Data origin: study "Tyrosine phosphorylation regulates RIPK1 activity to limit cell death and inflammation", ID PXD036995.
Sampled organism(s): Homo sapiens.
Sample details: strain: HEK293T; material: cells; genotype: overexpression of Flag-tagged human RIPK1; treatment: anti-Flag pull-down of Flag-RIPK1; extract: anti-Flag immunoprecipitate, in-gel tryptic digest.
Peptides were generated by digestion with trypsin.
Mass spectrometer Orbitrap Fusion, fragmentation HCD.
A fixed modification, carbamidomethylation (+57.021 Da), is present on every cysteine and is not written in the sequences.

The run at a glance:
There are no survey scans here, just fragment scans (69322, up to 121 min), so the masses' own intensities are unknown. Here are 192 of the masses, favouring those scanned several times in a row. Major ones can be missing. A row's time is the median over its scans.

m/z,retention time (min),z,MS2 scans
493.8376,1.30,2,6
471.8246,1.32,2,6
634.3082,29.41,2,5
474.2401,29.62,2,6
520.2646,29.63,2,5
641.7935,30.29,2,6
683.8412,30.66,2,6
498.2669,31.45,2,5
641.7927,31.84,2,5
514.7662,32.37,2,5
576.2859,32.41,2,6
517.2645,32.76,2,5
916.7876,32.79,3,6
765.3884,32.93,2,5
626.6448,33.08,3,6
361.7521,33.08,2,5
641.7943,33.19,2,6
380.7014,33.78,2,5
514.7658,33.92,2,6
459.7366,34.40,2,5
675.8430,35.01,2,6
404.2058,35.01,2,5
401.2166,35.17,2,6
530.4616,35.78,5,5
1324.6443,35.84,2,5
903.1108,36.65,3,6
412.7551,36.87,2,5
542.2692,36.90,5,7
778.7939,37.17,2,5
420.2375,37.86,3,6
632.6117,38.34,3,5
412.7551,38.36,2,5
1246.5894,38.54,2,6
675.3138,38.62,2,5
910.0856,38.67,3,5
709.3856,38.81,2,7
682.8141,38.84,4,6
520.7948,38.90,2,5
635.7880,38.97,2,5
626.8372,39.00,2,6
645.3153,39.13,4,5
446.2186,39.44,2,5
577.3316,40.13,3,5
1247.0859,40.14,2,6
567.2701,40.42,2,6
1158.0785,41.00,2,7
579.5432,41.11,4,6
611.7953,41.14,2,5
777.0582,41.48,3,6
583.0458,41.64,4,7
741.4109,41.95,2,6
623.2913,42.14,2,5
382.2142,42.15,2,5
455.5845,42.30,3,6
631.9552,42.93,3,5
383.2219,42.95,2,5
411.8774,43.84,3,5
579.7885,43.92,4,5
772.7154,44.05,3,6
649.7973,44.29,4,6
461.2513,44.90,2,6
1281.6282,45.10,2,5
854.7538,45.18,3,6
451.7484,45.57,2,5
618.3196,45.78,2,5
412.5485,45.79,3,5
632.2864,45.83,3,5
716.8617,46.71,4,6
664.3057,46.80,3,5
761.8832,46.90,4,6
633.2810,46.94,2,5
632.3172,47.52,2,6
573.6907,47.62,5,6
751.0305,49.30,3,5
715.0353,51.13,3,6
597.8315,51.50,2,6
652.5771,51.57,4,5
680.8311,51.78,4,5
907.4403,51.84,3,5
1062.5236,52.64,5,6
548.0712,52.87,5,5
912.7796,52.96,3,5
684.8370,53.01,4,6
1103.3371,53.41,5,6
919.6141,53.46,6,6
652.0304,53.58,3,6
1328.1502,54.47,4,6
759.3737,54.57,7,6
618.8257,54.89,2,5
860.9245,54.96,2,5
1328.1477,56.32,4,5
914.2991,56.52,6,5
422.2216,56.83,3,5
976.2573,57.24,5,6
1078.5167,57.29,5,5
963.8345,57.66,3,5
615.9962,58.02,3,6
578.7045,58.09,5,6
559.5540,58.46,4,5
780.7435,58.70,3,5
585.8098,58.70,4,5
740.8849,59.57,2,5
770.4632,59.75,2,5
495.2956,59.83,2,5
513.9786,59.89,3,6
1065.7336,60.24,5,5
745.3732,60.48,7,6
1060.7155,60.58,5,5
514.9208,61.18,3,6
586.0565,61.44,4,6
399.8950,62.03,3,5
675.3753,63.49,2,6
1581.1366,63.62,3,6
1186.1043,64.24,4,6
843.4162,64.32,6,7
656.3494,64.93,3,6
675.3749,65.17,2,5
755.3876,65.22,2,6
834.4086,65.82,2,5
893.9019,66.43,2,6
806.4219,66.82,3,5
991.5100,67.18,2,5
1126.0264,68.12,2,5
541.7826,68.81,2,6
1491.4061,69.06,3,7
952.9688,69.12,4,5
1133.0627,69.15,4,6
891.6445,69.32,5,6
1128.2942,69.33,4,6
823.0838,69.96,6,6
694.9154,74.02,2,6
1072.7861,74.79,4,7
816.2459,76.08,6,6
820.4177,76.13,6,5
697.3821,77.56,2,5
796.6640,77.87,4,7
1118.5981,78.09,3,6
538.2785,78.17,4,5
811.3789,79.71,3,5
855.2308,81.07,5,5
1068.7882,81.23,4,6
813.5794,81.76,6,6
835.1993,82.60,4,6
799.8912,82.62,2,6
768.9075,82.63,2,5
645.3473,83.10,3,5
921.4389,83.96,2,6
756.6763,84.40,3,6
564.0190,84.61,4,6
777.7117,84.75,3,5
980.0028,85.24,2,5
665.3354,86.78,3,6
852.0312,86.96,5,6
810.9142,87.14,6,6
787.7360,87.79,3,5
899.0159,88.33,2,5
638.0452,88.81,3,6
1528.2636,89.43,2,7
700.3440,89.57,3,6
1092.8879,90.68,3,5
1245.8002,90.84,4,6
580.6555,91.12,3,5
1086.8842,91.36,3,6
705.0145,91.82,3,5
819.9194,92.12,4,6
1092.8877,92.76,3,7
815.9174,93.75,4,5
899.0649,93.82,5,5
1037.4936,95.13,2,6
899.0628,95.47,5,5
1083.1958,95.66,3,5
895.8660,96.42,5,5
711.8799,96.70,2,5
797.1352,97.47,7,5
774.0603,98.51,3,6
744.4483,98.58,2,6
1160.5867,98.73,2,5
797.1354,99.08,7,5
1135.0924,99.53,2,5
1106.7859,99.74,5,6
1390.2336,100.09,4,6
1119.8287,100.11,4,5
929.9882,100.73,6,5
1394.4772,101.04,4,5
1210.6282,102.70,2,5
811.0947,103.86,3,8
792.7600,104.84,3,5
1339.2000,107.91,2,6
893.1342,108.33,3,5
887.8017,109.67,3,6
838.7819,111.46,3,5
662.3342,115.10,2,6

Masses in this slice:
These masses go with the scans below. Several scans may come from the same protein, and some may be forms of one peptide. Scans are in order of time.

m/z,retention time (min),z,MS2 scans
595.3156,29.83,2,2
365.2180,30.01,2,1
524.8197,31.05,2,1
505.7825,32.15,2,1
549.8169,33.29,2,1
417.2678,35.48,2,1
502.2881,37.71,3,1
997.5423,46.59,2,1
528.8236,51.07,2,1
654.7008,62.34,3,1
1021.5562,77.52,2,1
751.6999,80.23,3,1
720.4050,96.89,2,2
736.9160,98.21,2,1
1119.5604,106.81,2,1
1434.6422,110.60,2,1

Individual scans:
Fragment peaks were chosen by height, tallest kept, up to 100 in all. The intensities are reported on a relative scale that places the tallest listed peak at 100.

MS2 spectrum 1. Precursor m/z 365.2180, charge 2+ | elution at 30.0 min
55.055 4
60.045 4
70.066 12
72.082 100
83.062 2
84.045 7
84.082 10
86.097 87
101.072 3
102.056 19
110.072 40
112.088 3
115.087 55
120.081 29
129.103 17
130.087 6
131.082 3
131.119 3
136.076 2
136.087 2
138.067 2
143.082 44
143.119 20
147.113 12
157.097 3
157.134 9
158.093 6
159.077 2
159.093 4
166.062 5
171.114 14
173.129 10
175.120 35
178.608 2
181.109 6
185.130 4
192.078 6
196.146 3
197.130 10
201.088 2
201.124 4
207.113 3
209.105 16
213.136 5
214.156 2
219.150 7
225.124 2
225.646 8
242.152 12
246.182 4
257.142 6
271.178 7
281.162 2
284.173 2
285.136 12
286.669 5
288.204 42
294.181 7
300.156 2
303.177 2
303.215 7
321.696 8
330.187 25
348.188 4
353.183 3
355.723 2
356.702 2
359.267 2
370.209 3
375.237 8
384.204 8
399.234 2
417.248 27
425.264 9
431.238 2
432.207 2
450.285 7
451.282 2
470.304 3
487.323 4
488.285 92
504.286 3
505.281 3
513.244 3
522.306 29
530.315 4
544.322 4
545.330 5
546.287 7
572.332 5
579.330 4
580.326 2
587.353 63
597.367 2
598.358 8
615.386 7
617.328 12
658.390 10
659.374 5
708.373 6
Peak labels: y1 at 175.120, y2 at 288.204, y3 at 417.248, y4 at 488.285, y5 at 587.353, y5++ at 294.181, y6 at 658.390, b2 at 143.082, b3 at 242.152, y1-NH3 at 158.093, y2-NH3 at 271.178, y3-H2O at 399.234, a2 at 115.087, a3 at 214.156, precursor-NH3++ at 356.702, internal AV-CO at 143.119, internal AV at 171.114, internal AE at 201.088, internal VAE at 300.156, imm. V at 72.082, imm. E-H2O at 84.045, imm. L/I at 86.097, imm. E at 102.056, imm. R-NH3 at 112.088
Suggested sequence: AAVAELR
Confidence: confident
Competing matches: nothing close
Source protein: Threonylcarbamoyl-AMP synthase (YRDC, Q86U90) (or a close relative)

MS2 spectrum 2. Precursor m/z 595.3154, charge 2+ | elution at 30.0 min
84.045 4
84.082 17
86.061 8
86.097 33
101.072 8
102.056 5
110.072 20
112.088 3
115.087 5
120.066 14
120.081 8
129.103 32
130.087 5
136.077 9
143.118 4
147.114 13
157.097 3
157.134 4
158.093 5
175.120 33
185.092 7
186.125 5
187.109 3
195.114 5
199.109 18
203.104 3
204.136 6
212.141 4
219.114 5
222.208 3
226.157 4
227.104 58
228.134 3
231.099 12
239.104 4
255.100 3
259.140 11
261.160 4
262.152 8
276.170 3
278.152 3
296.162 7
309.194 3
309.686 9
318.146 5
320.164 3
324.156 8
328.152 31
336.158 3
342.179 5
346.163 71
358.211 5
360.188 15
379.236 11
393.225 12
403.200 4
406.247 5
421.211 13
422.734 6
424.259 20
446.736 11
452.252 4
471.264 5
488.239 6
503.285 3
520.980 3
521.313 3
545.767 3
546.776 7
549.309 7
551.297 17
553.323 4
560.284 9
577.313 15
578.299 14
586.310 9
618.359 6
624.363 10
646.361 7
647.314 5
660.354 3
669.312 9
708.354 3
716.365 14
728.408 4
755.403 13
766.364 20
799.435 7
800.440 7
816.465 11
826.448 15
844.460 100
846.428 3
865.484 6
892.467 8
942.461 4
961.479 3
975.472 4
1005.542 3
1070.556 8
Peak labels: y1 at 175.120, y5 at 553.323, y6 at 624.363, y7 at 755.403, y8 at 892.467, y8++ at 446.736, y9 at 1005.542, b2 at 185.092, b7 at 708.354, y1-NH3 at 158.093, a2 at 157.097, precursor-H2O++ at 586.310, imm. L/I at 86.097, imm. H at 110.072, imm. R-NH3 at 112.088
Suggested sequence: SPLHMAAIHGR
Confidence: probable
Competing matches: nothing close
Source protein: Serine/threonine-protein phosphatase 6 regulatory ankyrin repeat subunit C (ANKRD52, Q8NB46)

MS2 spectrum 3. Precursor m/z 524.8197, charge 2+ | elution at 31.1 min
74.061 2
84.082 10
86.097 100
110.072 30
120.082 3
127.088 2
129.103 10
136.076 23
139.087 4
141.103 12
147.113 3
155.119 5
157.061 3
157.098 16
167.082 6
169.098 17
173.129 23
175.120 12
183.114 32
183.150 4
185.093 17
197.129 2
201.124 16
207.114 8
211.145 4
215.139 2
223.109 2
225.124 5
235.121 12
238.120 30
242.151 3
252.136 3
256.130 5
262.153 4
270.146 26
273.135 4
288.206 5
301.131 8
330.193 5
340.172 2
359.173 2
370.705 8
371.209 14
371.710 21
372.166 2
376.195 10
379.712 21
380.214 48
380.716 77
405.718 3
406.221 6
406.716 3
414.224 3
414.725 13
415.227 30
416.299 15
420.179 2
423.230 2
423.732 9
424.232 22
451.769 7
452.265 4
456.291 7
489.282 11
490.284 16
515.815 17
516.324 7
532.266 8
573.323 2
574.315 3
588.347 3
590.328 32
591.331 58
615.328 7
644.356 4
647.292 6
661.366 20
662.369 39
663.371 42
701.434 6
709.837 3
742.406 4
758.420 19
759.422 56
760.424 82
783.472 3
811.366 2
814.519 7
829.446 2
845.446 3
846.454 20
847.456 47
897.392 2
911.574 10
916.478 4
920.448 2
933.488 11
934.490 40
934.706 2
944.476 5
Peak labels: y1 at 147.113, y3 at 416.299, y5 at 588.347, y6 at 701.434, y7 at 814.519, y8 at 911.574, y8++ at 456.291, b2 at 235.121, b8++ at 451.769, y1-H2O at 129.103, b3-H2O at 330.193, b6-H2O at 615.328, precursor-H2O++ at 515.815, imm. K-NH3 at 84.082, imm. L/I at 86.097, imm. H at 110.072
Suggested sequence: HPLLGDLRK
Confidence: confident
Competing matches: nothing close
Source protein: Melanoma-associated antigen D1 (MAGED1, Q9Y5V3)
Likely interfering peptide: LSSPATLNSR [z=2] - y1 at 175.120, b2 at 201.124, y2 at 262.153, y3 at 376.195, y4 at 489.282, y5 at 590.328, y6 at 661.366, y7 at 758.420

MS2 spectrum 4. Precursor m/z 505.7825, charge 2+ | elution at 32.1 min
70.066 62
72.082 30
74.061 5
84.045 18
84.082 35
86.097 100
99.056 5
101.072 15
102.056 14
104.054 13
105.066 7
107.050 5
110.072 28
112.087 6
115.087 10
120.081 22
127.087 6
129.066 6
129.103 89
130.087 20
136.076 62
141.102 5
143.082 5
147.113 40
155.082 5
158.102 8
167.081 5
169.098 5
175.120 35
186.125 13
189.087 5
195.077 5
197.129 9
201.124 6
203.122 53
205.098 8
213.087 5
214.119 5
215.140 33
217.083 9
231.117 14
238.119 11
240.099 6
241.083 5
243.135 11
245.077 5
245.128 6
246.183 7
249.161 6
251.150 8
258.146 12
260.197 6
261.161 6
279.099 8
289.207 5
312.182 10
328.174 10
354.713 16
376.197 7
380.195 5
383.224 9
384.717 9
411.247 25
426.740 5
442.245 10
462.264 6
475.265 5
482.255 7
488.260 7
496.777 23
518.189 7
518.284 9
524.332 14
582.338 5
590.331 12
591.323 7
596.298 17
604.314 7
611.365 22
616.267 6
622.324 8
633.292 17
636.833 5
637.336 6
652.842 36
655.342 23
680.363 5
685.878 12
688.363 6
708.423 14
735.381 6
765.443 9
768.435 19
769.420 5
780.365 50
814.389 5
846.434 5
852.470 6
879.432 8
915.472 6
Peak labels: y1 at 147.113, y4 at 518.284, y5 at 655.342, y5++ at 328.174, y6 at 768.435, y6++ at 384.717, b2 at 243.135, b5 at 622.324, y1-H2O at 129.103, y1-NH3 at 130.087, y2-H2O at 258.146, y5-H2O at 637.336, b4-H2O at 475.265, b5-H2O at 604.314, b7-H2O at 846.434, a1 at 102.056, a2 at 215.140, precursor-H2O++ at 496.777, internal IHE at 380.195, imm. E-H2O at 84.045, imm. K-NH3 at 84.082, imm. L/I at 86.097, imm. H at 110.072
Suggested sequence: EIIHELEK
Confidence: confident
Competing matches: nothing close
Source protein: BAR/IMD domain-containing adapter protein 2-like 1 (BAIAP2L1, Q9UHR4)
Likely interfering peptide: QEYDESGPSIVHR [z=3] - y1 at 175.120, y2 at 312.182, y3 at 411.247, y4 at 524.332, y5 at 611.365, y7 at 765.443, y8 at 852.470

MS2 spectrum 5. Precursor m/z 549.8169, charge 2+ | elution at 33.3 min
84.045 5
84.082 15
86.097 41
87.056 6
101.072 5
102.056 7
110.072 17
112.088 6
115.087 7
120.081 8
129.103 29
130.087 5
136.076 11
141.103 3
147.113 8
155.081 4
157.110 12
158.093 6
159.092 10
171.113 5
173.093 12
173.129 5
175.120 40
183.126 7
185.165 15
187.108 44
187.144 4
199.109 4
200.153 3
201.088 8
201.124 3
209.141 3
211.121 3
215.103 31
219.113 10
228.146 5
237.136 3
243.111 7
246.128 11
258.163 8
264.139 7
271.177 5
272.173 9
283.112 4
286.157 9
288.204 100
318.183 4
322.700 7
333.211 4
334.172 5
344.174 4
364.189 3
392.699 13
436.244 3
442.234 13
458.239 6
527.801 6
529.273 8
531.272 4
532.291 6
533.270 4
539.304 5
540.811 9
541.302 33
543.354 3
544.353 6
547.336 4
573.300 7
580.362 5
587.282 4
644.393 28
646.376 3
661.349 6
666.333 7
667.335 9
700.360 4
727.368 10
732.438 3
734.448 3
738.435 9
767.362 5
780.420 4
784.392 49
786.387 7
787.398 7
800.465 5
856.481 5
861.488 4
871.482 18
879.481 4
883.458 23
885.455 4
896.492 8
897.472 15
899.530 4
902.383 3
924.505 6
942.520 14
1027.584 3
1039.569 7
Peak labels: y1 at 175.120, y6 at 661.349, y8 at 871.482, y8++ at 436.244, y9 at 942.520, b2 at 228.146, b6 at 580.362, b8 at 738.435, b9 at 924.505, y1-H2O at 157.110, y1-NH3 at 158.093, y2-NH3 at 344.174, b2-NH3 at 211.121, a2 at 200.153, precursor-H2O++ at 540.811, precursor-NH3++ at 541.302, imm. L/I at 86.097, imm. R-NH3 at 112.088, imm. W at 159.092
Suggested sequence: RAPLAAGTWR
Confidence: confident
Competing matches: nothing close
Source protein: Melanoma-associated antigen D1 (MAGED1, Q9Y5V3)

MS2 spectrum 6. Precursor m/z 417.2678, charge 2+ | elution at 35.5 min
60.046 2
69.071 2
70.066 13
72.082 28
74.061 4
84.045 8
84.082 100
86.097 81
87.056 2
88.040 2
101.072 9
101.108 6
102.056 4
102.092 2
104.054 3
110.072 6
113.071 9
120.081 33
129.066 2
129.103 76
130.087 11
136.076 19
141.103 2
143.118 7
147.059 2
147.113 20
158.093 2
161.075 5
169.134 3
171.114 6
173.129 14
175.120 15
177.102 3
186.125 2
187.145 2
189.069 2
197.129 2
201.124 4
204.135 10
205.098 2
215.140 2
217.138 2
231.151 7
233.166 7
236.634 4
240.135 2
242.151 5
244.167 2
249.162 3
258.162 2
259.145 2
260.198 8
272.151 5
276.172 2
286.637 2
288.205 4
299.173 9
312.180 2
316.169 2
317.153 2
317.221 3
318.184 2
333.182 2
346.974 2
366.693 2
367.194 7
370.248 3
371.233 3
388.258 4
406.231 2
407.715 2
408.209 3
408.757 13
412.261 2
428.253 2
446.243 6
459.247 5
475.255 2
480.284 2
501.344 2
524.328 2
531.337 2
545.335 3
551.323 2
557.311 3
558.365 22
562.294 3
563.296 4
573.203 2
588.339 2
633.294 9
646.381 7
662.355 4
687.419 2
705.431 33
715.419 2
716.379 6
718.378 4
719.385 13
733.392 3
Peak labels: y1 at 147.113, y2 at 260.198, y3 at 388.258, y4 at 501.344, y5 at 558.365, y6 at 705.431, b2 at 276.172, b6 at 687.419, y1-H2O at 129.103, y1-NH3 at 130.087, y3-H2O at 370.248, y3-NH3 at 371.233, b2-H2O at 258.162, b2-NH3 at 259.145, b3-NH3 at 316.169, b5-NH3 at 557.311, a1 at 101.108, precursor-NH3++ at 408.757, internal GIQ at 299.173, internal FGI at 318.184, internal FGIQ at 446.243, imm. Q-NH3 at 84.045, imm. K-NH3 at 84.082, imm. L/I at 86.097, imm. Q at 101.072, imm. F at 120.081
Suggested sequence: KFGIQLK
Confidence: confident
Competing matches: nothing close
Source protein: Melanoma-associated antigen D1 (MAGED1, Q9Y5V3)

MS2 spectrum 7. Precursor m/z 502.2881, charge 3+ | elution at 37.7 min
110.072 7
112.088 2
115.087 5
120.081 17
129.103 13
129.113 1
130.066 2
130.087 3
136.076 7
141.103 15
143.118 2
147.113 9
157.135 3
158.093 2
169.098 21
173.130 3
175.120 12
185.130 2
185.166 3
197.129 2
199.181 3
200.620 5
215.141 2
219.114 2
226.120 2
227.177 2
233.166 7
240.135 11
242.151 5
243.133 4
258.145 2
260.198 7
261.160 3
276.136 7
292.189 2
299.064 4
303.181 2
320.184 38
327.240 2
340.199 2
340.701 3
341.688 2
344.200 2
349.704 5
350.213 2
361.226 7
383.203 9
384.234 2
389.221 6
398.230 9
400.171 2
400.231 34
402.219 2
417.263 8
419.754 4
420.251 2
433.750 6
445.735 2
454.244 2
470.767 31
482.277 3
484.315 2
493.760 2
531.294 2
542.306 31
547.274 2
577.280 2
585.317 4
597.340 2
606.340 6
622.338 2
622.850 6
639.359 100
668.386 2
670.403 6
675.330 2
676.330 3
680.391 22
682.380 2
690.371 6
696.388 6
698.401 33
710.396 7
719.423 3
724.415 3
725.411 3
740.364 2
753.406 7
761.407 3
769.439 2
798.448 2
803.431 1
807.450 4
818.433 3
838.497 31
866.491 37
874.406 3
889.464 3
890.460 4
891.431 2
Peak labels: y1 at 175.120, y3 at 303.181, y4 at 400.231, y4++ at 200.620, y6 at 542.306, y7 at 639.359, y7++ at 320.184, y8 at 710.396, y9 at 807.450, y13++ at 622.850, y14++ at 696.388, b2 at 261.160, b3 at 417.263, b6 at 698.401, b6++ at 349.704, b7++ at 398.230, b8 at 866.491, b8++ at 433.750, b9++ at 482.277, y1-NH3 at 158.093, y4-NH3 at 383.203, y5-NH3 at 454.244, y7-NH3 at 622.338, b6-H2O at 680.391, b6-H2O++ at 340.701, b7-H2O++ at 389.221, a2 at 233.166, a6 at 670.403, a8 at 838.497, internal PA-CO at 141.103, internal PA at 169.098, internal APG at 226.120, internal APA at 240.135, imm. R-NH3 at 112.088, imm. F at 120.081, imm. R at 129.113
Suggested sequence: LFRPPSPAPAAPGAR
Confidence: confident
Competing matches: nothing close
Source protein: Threonylcarbamoyl-AMP synthase (YRDC, Q86U90)

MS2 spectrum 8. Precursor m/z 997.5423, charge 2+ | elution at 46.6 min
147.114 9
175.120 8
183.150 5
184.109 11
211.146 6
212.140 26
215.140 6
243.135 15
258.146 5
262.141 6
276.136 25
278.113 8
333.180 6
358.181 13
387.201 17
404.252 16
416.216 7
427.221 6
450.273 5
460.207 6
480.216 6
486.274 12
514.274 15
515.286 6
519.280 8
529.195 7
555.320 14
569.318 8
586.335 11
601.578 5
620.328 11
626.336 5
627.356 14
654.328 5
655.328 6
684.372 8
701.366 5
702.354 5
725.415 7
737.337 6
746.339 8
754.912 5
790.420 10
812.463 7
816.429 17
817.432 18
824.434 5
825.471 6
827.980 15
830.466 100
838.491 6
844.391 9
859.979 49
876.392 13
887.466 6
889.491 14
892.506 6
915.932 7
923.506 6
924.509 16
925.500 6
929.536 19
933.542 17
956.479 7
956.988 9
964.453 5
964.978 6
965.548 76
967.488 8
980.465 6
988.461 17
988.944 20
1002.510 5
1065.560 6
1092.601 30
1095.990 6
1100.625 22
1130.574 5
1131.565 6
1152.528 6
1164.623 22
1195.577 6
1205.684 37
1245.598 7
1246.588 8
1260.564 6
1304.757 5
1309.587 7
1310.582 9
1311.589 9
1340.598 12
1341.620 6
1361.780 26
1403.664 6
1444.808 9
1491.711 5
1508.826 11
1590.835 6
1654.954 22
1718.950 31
Peak labels: y1 at 147.114, y3 at 404.252, y4 at 519.280, y5 at 620.328, y7 at 830.466, y8 at 929.536, y9 at 1092.601, y10 at 1205.684, y11 at 1304.757, y12 at 1361.780, y13 at 1508.826, y13++ at 754.912, b2 at 276.136, b4 at 486.274, b9 at 1065.560, b10 at 1164.623, b14 at 1590.835, b15 at 1718.950, b15++ at 859.979, y2-H2O at 258.146, y7-H2O at 812.463, y13-CH4SO at 1444.808, y15-CH4SO at 1654.954, b2-CH4SO at 212.140, b5-CH4SO at 569.318, b6-CH4SO at 626.336, b8-CH4SO at 838.491, b10-CH4SO at 1100.625, precursor-CH4SO++ at 965.548, internal PLM[Oxidation] at 358.181, internal PLTD at 427.221, internal PLM[Oxidation]GV at 514.274, internal PLTDK at 555.320, internal PLM[Oxidation]GVI at 627.356
Suggested sequence: M[Oxidation]KPLM[Oxidation]GVIYVPLTDKEK
Confidence: confident
Competing matches: nothing close
Source protein: Protein-L-isoaspartate(D-aspartate) O-methyltransferase (PCMT1, P22061)

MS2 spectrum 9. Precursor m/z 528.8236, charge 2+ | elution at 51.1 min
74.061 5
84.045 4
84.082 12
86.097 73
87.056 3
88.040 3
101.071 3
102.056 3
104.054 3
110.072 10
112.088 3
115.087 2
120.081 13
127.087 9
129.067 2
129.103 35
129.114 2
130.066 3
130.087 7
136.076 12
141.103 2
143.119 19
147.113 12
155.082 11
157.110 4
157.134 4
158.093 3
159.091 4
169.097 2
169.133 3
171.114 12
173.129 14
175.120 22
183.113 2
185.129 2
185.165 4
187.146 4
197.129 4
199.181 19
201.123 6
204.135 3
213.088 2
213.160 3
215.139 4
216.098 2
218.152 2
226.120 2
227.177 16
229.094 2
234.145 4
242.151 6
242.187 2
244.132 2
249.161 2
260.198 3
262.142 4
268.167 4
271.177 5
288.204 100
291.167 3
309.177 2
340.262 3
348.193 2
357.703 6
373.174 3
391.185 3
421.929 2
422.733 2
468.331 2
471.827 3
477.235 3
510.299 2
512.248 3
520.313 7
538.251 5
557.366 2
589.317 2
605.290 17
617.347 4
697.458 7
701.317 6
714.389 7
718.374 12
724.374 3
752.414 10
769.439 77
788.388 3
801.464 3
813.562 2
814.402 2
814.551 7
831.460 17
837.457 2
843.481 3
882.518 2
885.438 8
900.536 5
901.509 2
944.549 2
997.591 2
Peak labels: y1 at 175.120, y2 at 288.204, y4 at 589.317, y6 at 801.464, y7 at 900.536, b4 at 468.331, b6 at 769.439, b7 at 882.518, y1-H2O at 157.110, y1-NH3 at 158.093, y2-NH3 at 271.177, b6-NH3 at 752.414, a1 at 129.114, precursor-NH3++ at 520.313, internal VL-CO at 185.165, internal VL at 213.160, imm. L/I at 86.097, imm. D at 88.040, imm. R-NH3 at 112.088, imm. W at 159.091
Suggested sequence: RVLVWDLR
Confidence: confident
Competing matches: nothing close
Source protein: Mitotic checkpoint protein BUB3 (BUB3, O43684)
Likely interfering peptide: AVALYFEDK [z=2] - y1 at 147.113, b2 at 171.114, b3 at 242.151, y2 at 262.142, y3 at 391.185, y4 at 538.251, y5 at 701.317, y6 at 814.402, y7 at 885.438

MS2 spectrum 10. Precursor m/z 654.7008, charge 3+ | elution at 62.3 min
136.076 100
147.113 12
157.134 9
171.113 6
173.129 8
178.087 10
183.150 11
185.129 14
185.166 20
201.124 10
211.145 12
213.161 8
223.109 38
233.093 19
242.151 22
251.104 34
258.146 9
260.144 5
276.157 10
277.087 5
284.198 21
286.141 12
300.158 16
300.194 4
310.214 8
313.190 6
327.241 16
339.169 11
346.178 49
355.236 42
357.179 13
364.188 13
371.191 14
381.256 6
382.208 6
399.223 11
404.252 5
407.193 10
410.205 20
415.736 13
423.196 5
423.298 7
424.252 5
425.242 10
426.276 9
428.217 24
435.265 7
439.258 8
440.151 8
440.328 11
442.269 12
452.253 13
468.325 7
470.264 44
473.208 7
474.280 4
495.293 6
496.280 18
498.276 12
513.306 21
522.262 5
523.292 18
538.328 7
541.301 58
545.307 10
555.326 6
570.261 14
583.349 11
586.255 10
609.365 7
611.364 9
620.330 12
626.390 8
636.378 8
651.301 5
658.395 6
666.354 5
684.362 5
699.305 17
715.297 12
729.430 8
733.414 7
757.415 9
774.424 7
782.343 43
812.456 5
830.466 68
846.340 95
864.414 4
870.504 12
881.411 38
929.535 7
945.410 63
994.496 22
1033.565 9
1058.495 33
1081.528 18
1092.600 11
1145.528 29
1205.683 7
Compared with scan 8, the neutral mass is about 31.99 Da lighter. Recurring here: scan 8's y1, y3, y5, y7, y8, y9 and y10. Shifted by that mass: that scan's b9 to 1033.565.
Peak labels: y1 at 147.113, y2 at 276.157, y3 at 404.252, y5 at 620.330, y6 at 733.414, y7 at 830.466, y7++ at 415.736, y8 at 929.535, y9 at 1092.600, y10 at 1205.683, b2 at 260.144, b7 at 757.415, b8 at 870.504, b9 at 1033.565, y2-H2O at 258.146, y7-H2O at 812.456, imm. Y at 136.076
Suggested sequence: MKPLMGVIYVPLTDKEK
Confidence: confident
Competing matches: nothing close
Source protein: Protein-L-isoaspartate(D-aspartate) O-methyltransferase (PCMT1, P22061)
Likely interfering peptide: YSLVM[Oxidation]EYMEK [z=2] - b2 at 251.104, b3 at 364.188, y4 at 570.261, y5 at 699.305, y6 at 846.340, y7 at 945.410, y8 at 1058.495, y9 at 1145.528

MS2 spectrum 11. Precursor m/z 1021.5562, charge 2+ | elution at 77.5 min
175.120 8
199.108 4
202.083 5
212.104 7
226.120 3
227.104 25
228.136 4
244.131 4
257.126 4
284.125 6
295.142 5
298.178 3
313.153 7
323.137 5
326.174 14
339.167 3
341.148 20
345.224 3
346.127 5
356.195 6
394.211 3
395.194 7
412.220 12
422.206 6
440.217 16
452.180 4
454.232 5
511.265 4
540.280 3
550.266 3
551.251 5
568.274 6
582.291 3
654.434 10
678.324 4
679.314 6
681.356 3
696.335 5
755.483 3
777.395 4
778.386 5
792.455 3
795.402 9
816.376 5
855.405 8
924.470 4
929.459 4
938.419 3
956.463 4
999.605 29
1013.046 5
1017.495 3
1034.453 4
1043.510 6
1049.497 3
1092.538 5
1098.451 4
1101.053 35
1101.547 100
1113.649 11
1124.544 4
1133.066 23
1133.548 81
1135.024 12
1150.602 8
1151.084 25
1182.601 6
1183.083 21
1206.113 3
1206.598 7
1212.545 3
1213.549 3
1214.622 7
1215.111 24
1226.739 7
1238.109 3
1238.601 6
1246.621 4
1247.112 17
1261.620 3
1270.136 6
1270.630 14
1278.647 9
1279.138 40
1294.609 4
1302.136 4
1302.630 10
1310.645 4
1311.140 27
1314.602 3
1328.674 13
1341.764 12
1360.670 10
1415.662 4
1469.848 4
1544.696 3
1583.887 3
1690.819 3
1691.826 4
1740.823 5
Peak labels: y1 at 175.120, y3 at 345.224, y6 at 654.434, y7 at 755.483, y9 at 999.605, y10 at 1113.649, y11 at 1226.739, y12 at 1341.764, y13 at 1469.848, y14 at 1583.887, y14++ at 792.455, b3 at 346.127, b7 at 816.376, b8 at 929.459, b9 at 1043.510, precursor-NH3++ at 1013.046
Suggested sequence: SEELNKDLNPFTPLVGIR
Confidence: probable
Competing matches: nothing close
Source protein: Threonylcarbamoyl-AMP synthase (YRDC, Q86U90)

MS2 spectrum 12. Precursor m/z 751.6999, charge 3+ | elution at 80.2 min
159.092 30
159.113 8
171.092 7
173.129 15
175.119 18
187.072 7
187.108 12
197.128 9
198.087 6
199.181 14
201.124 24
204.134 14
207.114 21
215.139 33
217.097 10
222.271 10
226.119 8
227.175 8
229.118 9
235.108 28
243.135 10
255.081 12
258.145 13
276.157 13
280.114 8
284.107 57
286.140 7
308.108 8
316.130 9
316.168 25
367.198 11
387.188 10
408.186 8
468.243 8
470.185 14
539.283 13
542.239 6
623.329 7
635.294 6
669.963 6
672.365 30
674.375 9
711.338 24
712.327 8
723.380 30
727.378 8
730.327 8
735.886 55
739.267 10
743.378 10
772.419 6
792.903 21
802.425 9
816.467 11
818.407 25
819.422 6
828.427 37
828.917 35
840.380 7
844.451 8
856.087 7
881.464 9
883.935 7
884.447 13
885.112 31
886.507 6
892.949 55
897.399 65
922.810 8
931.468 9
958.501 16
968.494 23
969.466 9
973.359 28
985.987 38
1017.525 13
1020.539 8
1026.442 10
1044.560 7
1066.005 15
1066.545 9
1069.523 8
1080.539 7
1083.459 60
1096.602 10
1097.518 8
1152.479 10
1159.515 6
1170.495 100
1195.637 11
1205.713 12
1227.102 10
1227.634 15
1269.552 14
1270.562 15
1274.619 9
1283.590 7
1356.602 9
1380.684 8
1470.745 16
Peak labels: no assignments
Suggested sequence: unknown
Part of the spectrum fits: FSVSGEGEGDATYGK [z=2] - y2 at 204.134, b2 at 235.108, y3 at 367.198, y4 at 468.243, y5 at 539.283, y9 at 897.399, y10 at 1026.442, y11 at 1083.459, y12 at 1170.495, y13 at 1269.552

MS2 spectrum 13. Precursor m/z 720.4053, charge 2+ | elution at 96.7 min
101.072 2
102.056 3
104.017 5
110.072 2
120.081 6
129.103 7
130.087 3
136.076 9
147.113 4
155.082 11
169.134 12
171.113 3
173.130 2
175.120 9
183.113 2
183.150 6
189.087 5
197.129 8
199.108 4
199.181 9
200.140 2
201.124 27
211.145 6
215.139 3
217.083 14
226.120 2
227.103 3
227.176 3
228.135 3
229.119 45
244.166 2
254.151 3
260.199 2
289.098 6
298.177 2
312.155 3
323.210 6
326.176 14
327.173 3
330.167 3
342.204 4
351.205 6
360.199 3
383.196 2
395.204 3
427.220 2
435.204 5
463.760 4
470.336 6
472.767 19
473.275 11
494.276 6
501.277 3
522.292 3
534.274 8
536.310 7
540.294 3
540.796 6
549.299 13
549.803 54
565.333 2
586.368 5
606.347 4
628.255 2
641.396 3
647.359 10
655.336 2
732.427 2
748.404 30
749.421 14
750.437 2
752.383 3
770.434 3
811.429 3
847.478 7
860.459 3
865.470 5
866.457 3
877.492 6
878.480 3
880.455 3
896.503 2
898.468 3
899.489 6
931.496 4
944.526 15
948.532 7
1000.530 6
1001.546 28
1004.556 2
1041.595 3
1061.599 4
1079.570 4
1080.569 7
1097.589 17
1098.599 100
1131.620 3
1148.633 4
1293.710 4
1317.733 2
Peak labels: y1 at 175.120, y3 at 435.204, y4 at 534.274, y5 at 647.359, y6 at 748.404, y7 at 847.478, y8 at 944.526, y8++ at 472.767, y9 at 1001.546, y9++ at 501.277, y10 at 1098.599, y10++ at 549.803, y11++ at 606.347, b2 at 229.119, b3 at 342.204, y8-H2O++ at 463.760, y10-H2O++ at 540.796, a2 at 201.124, internal PG at 155.082, internal PV-CO at 169.134, internal LP-CO at 183.150, internal PV at 197.129, internal LL-CO at 199.181, internal LP at 211.145, internal TL at 215.139, internal LL at 227.176, internal GPV at 254.151, internal PVT at 298.177, internal PGPV at 351.205, internal PGPVTL at 565.333, imm. E at 102.056
Suggested sequence: DLLPGPVTLVMER
Confidence: confident
Competing matches: nothing close
Source protein: Threonylcarbamoyl-AMP synthase (YRDC, Q86U90)

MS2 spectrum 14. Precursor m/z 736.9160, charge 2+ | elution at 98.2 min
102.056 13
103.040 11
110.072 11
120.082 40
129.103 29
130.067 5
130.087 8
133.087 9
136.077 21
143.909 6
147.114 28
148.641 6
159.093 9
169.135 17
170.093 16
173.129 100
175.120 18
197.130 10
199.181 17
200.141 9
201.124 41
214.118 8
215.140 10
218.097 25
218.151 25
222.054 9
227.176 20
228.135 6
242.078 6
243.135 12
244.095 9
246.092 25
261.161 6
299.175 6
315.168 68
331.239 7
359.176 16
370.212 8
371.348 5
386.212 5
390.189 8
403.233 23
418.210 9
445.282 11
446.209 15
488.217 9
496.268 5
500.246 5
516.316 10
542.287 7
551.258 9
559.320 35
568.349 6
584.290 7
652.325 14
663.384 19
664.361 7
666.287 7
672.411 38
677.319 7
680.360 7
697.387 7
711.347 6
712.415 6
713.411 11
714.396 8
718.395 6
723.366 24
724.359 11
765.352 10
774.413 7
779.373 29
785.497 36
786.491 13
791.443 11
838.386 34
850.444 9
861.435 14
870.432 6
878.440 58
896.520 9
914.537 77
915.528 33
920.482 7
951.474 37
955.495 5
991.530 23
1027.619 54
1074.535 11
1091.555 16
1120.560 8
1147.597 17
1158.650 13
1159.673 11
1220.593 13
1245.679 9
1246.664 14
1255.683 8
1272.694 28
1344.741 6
Peak labels: no assignments
Suggested sequence: unidentified
Part of the spectrum fits: LGEHNIDVLEGNEQFINAAK [z=3] - y1 at 147.114, y2 at 218.151, y4 at 403.233, y5 at 516.316, b5 at 551.258, y6 at 663.384, b7 at 779.373, y7 at 791.443, b8 at 878.440, y8 at 920.482, y10 at 1091.555, b10 at 1120.560, y11 at 1220.593

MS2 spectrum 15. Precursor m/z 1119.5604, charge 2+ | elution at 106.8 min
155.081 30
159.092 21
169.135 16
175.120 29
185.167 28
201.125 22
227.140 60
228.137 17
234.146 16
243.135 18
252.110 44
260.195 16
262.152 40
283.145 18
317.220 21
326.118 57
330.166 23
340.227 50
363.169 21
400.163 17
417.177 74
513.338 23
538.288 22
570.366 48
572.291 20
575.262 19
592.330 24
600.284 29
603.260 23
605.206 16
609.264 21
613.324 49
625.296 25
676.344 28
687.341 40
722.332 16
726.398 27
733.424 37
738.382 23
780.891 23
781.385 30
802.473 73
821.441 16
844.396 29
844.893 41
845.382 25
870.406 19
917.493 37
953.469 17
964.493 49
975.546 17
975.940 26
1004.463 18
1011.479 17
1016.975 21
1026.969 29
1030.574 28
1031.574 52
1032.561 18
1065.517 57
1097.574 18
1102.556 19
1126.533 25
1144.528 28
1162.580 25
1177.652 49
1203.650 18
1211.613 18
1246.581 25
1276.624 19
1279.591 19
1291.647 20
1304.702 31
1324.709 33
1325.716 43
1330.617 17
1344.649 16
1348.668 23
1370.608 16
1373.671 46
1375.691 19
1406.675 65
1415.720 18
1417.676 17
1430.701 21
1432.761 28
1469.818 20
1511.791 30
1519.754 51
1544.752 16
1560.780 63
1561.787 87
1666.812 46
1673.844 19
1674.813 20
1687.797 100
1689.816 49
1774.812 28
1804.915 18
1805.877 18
Peak labels: y1 at 175.120, y5 at 676.344, y8 at 1031.574, y9 at 1162.580, y10 at 1291.647, y11 at 1406.675, y12 at 1519.754, y13 at 1666.812, b2 at 243.135, b3 at 330.166, b5 at 572.291, b13-H2O at 1544.752
Suggested sequence: IESLEFLDEMELLEQLMR
Confidence: probable
Competing matches: nothing close
Source protein: Leucine carboxyl methyltransferase 1 (LCMT1, Q9UIC8)

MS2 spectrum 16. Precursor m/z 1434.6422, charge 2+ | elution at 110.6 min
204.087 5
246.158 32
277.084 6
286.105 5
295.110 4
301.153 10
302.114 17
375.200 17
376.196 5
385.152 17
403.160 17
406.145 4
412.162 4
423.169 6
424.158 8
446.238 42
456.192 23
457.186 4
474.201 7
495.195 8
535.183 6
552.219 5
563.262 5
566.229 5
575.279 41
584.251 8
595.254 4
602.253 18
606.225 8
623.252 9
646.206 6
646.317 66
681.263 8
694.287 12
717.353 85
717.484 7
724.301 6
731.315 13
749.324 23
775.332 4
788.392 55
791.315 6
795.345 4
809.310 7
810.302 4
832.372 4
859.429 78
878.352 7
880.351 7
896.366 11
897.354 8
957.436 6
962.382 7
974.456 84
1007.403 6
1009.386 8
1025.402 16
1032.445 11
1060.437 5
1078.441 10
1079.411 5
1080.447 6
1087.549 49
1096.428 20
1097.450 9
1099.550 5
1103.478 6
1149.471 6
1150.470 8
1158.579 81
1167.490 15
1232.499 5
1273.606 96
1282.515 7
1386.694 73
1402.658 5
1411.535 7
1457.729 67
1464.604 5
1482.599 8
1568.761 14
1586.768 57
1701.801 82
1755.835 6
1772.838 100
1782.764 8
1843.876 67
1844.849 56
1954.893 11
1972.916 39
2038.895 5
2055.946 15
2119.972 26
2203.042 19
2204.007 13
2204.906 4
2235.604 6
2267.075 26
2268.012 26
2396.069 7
Peak labels: y2 at 246.158, y3 at 375.200, y4 at 446.238, y5 at 575.279, y6 at 646.317, y7 at 717.353, y8 at 788.392, y9 at 859.429, y10 at 974.456, y11 at 1087.549, y12 at 1158.579, y13 at 1273.606, y14 at 1386.694, y15 at 1457.729, y16 at 1586.768, y17 at 1701.801, y18 at 1772.838, y19 at 1843.876, y20 at 1972.916, y21 at 2119.972, b2 at 302.114, b3 at 403.160, b4 at 474.201, b5 at 602.253, b6 at 749.324, b7 at 896.366, b8 at 1025.402, b10 at 1167.490, b11 at 1282.515, b12 at 1411.535, b13 at 1482.599, y10-NH3 at 957.436, y16-H2O at 1568.761, y20-H2O at 1954.893, y21-CH4SO at 2055.946, b3-H2O at 385.152, b4-H2O at 456.192, b5-H2O at 584.251, b6-H2O at 731.315, b7-H2O at 878.352, b8-H2O at 1007.403, b9-CH4SO at 1032.445, b9-H2O at 1078.441, b9-NH3 at 1079.411, b10-CH4SO at 1103.478, b10-H2O at 1149.471, internal M[Oxidation]E at 277.084, internal FM[Oxidation] at 295.110, internal TAQ at 301.153, internal FM[Oxidation]E-H2O at 406.145, internal QFM[Oxidation] at 423.169, internal FM[Oxidation]E at 424.158, internal FM[Oxidation]EA at 495.195, b10-H2O isotope at 1150.470
Suggested sequence: DWTAQFM[Oxidation]EAADEALDALDAAAAEAEAR
Confidence: confident
Competing matches: nothing close
Source protein: Melanoma-associated antigen D1 (MAGED1, Q9Y5V3)

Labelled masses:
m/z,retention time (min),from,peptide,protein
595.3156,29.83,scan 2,SPLHMAAIHGR,ANKRD52
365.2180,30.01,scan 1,AAVAELR,YRDC (or a close relative)
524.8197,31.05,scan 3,HPLLGDLRK,MAGED1
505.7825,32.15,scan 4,EIIHELEK,BAIAP2L1
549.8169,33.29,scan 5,RAPLAAGTWR,MAGED1
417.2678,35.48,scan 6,KFGIQLK,MAGED1
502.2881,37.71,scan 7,LFRPPSPAPAAPGAR,YRDC
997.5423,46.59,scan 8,M[Oxidation]KPLM[Oxidation]GVIYVPLTDKEK,PCMT1
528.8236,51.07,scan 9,RVLVWDLR,BUB3
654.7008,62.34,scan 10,MKPLMGVIYVPLTDKEK,PCMT1
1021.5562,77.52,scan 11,SEELNKDLNPFTPLVGIR,YRDC
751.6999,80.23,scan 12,unlabelled,-
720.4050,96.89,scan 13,DLLPGPVTLVMER,YRDC
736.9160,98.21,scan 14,unlabelled,-
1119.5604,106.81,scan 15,IESLEFLDEMELLEQLMR,LCMT1
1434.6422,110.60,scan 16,DWTAQFM[Oxidation]EAADEALDALDAAAAEAEAR,MAGED1

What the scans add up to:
- Scans 1, 7, 11 and 13: 4 peptides of Threonylcarbamoyl-AMP synthase (YRDC, Q86U90). These scans cover residues 32-46, 72-78 and 143-173 of its 279 residues. 1 of the peptides could also come from a close relative.
- Scans 3, 5, 6 and 16: 4 peptides of Melanoma-associated antigen D1 (MAGED1, Q9Y5V3). These scans cover residues 267-276, 523-529, 597-605 and 661-687 of its 778 residues.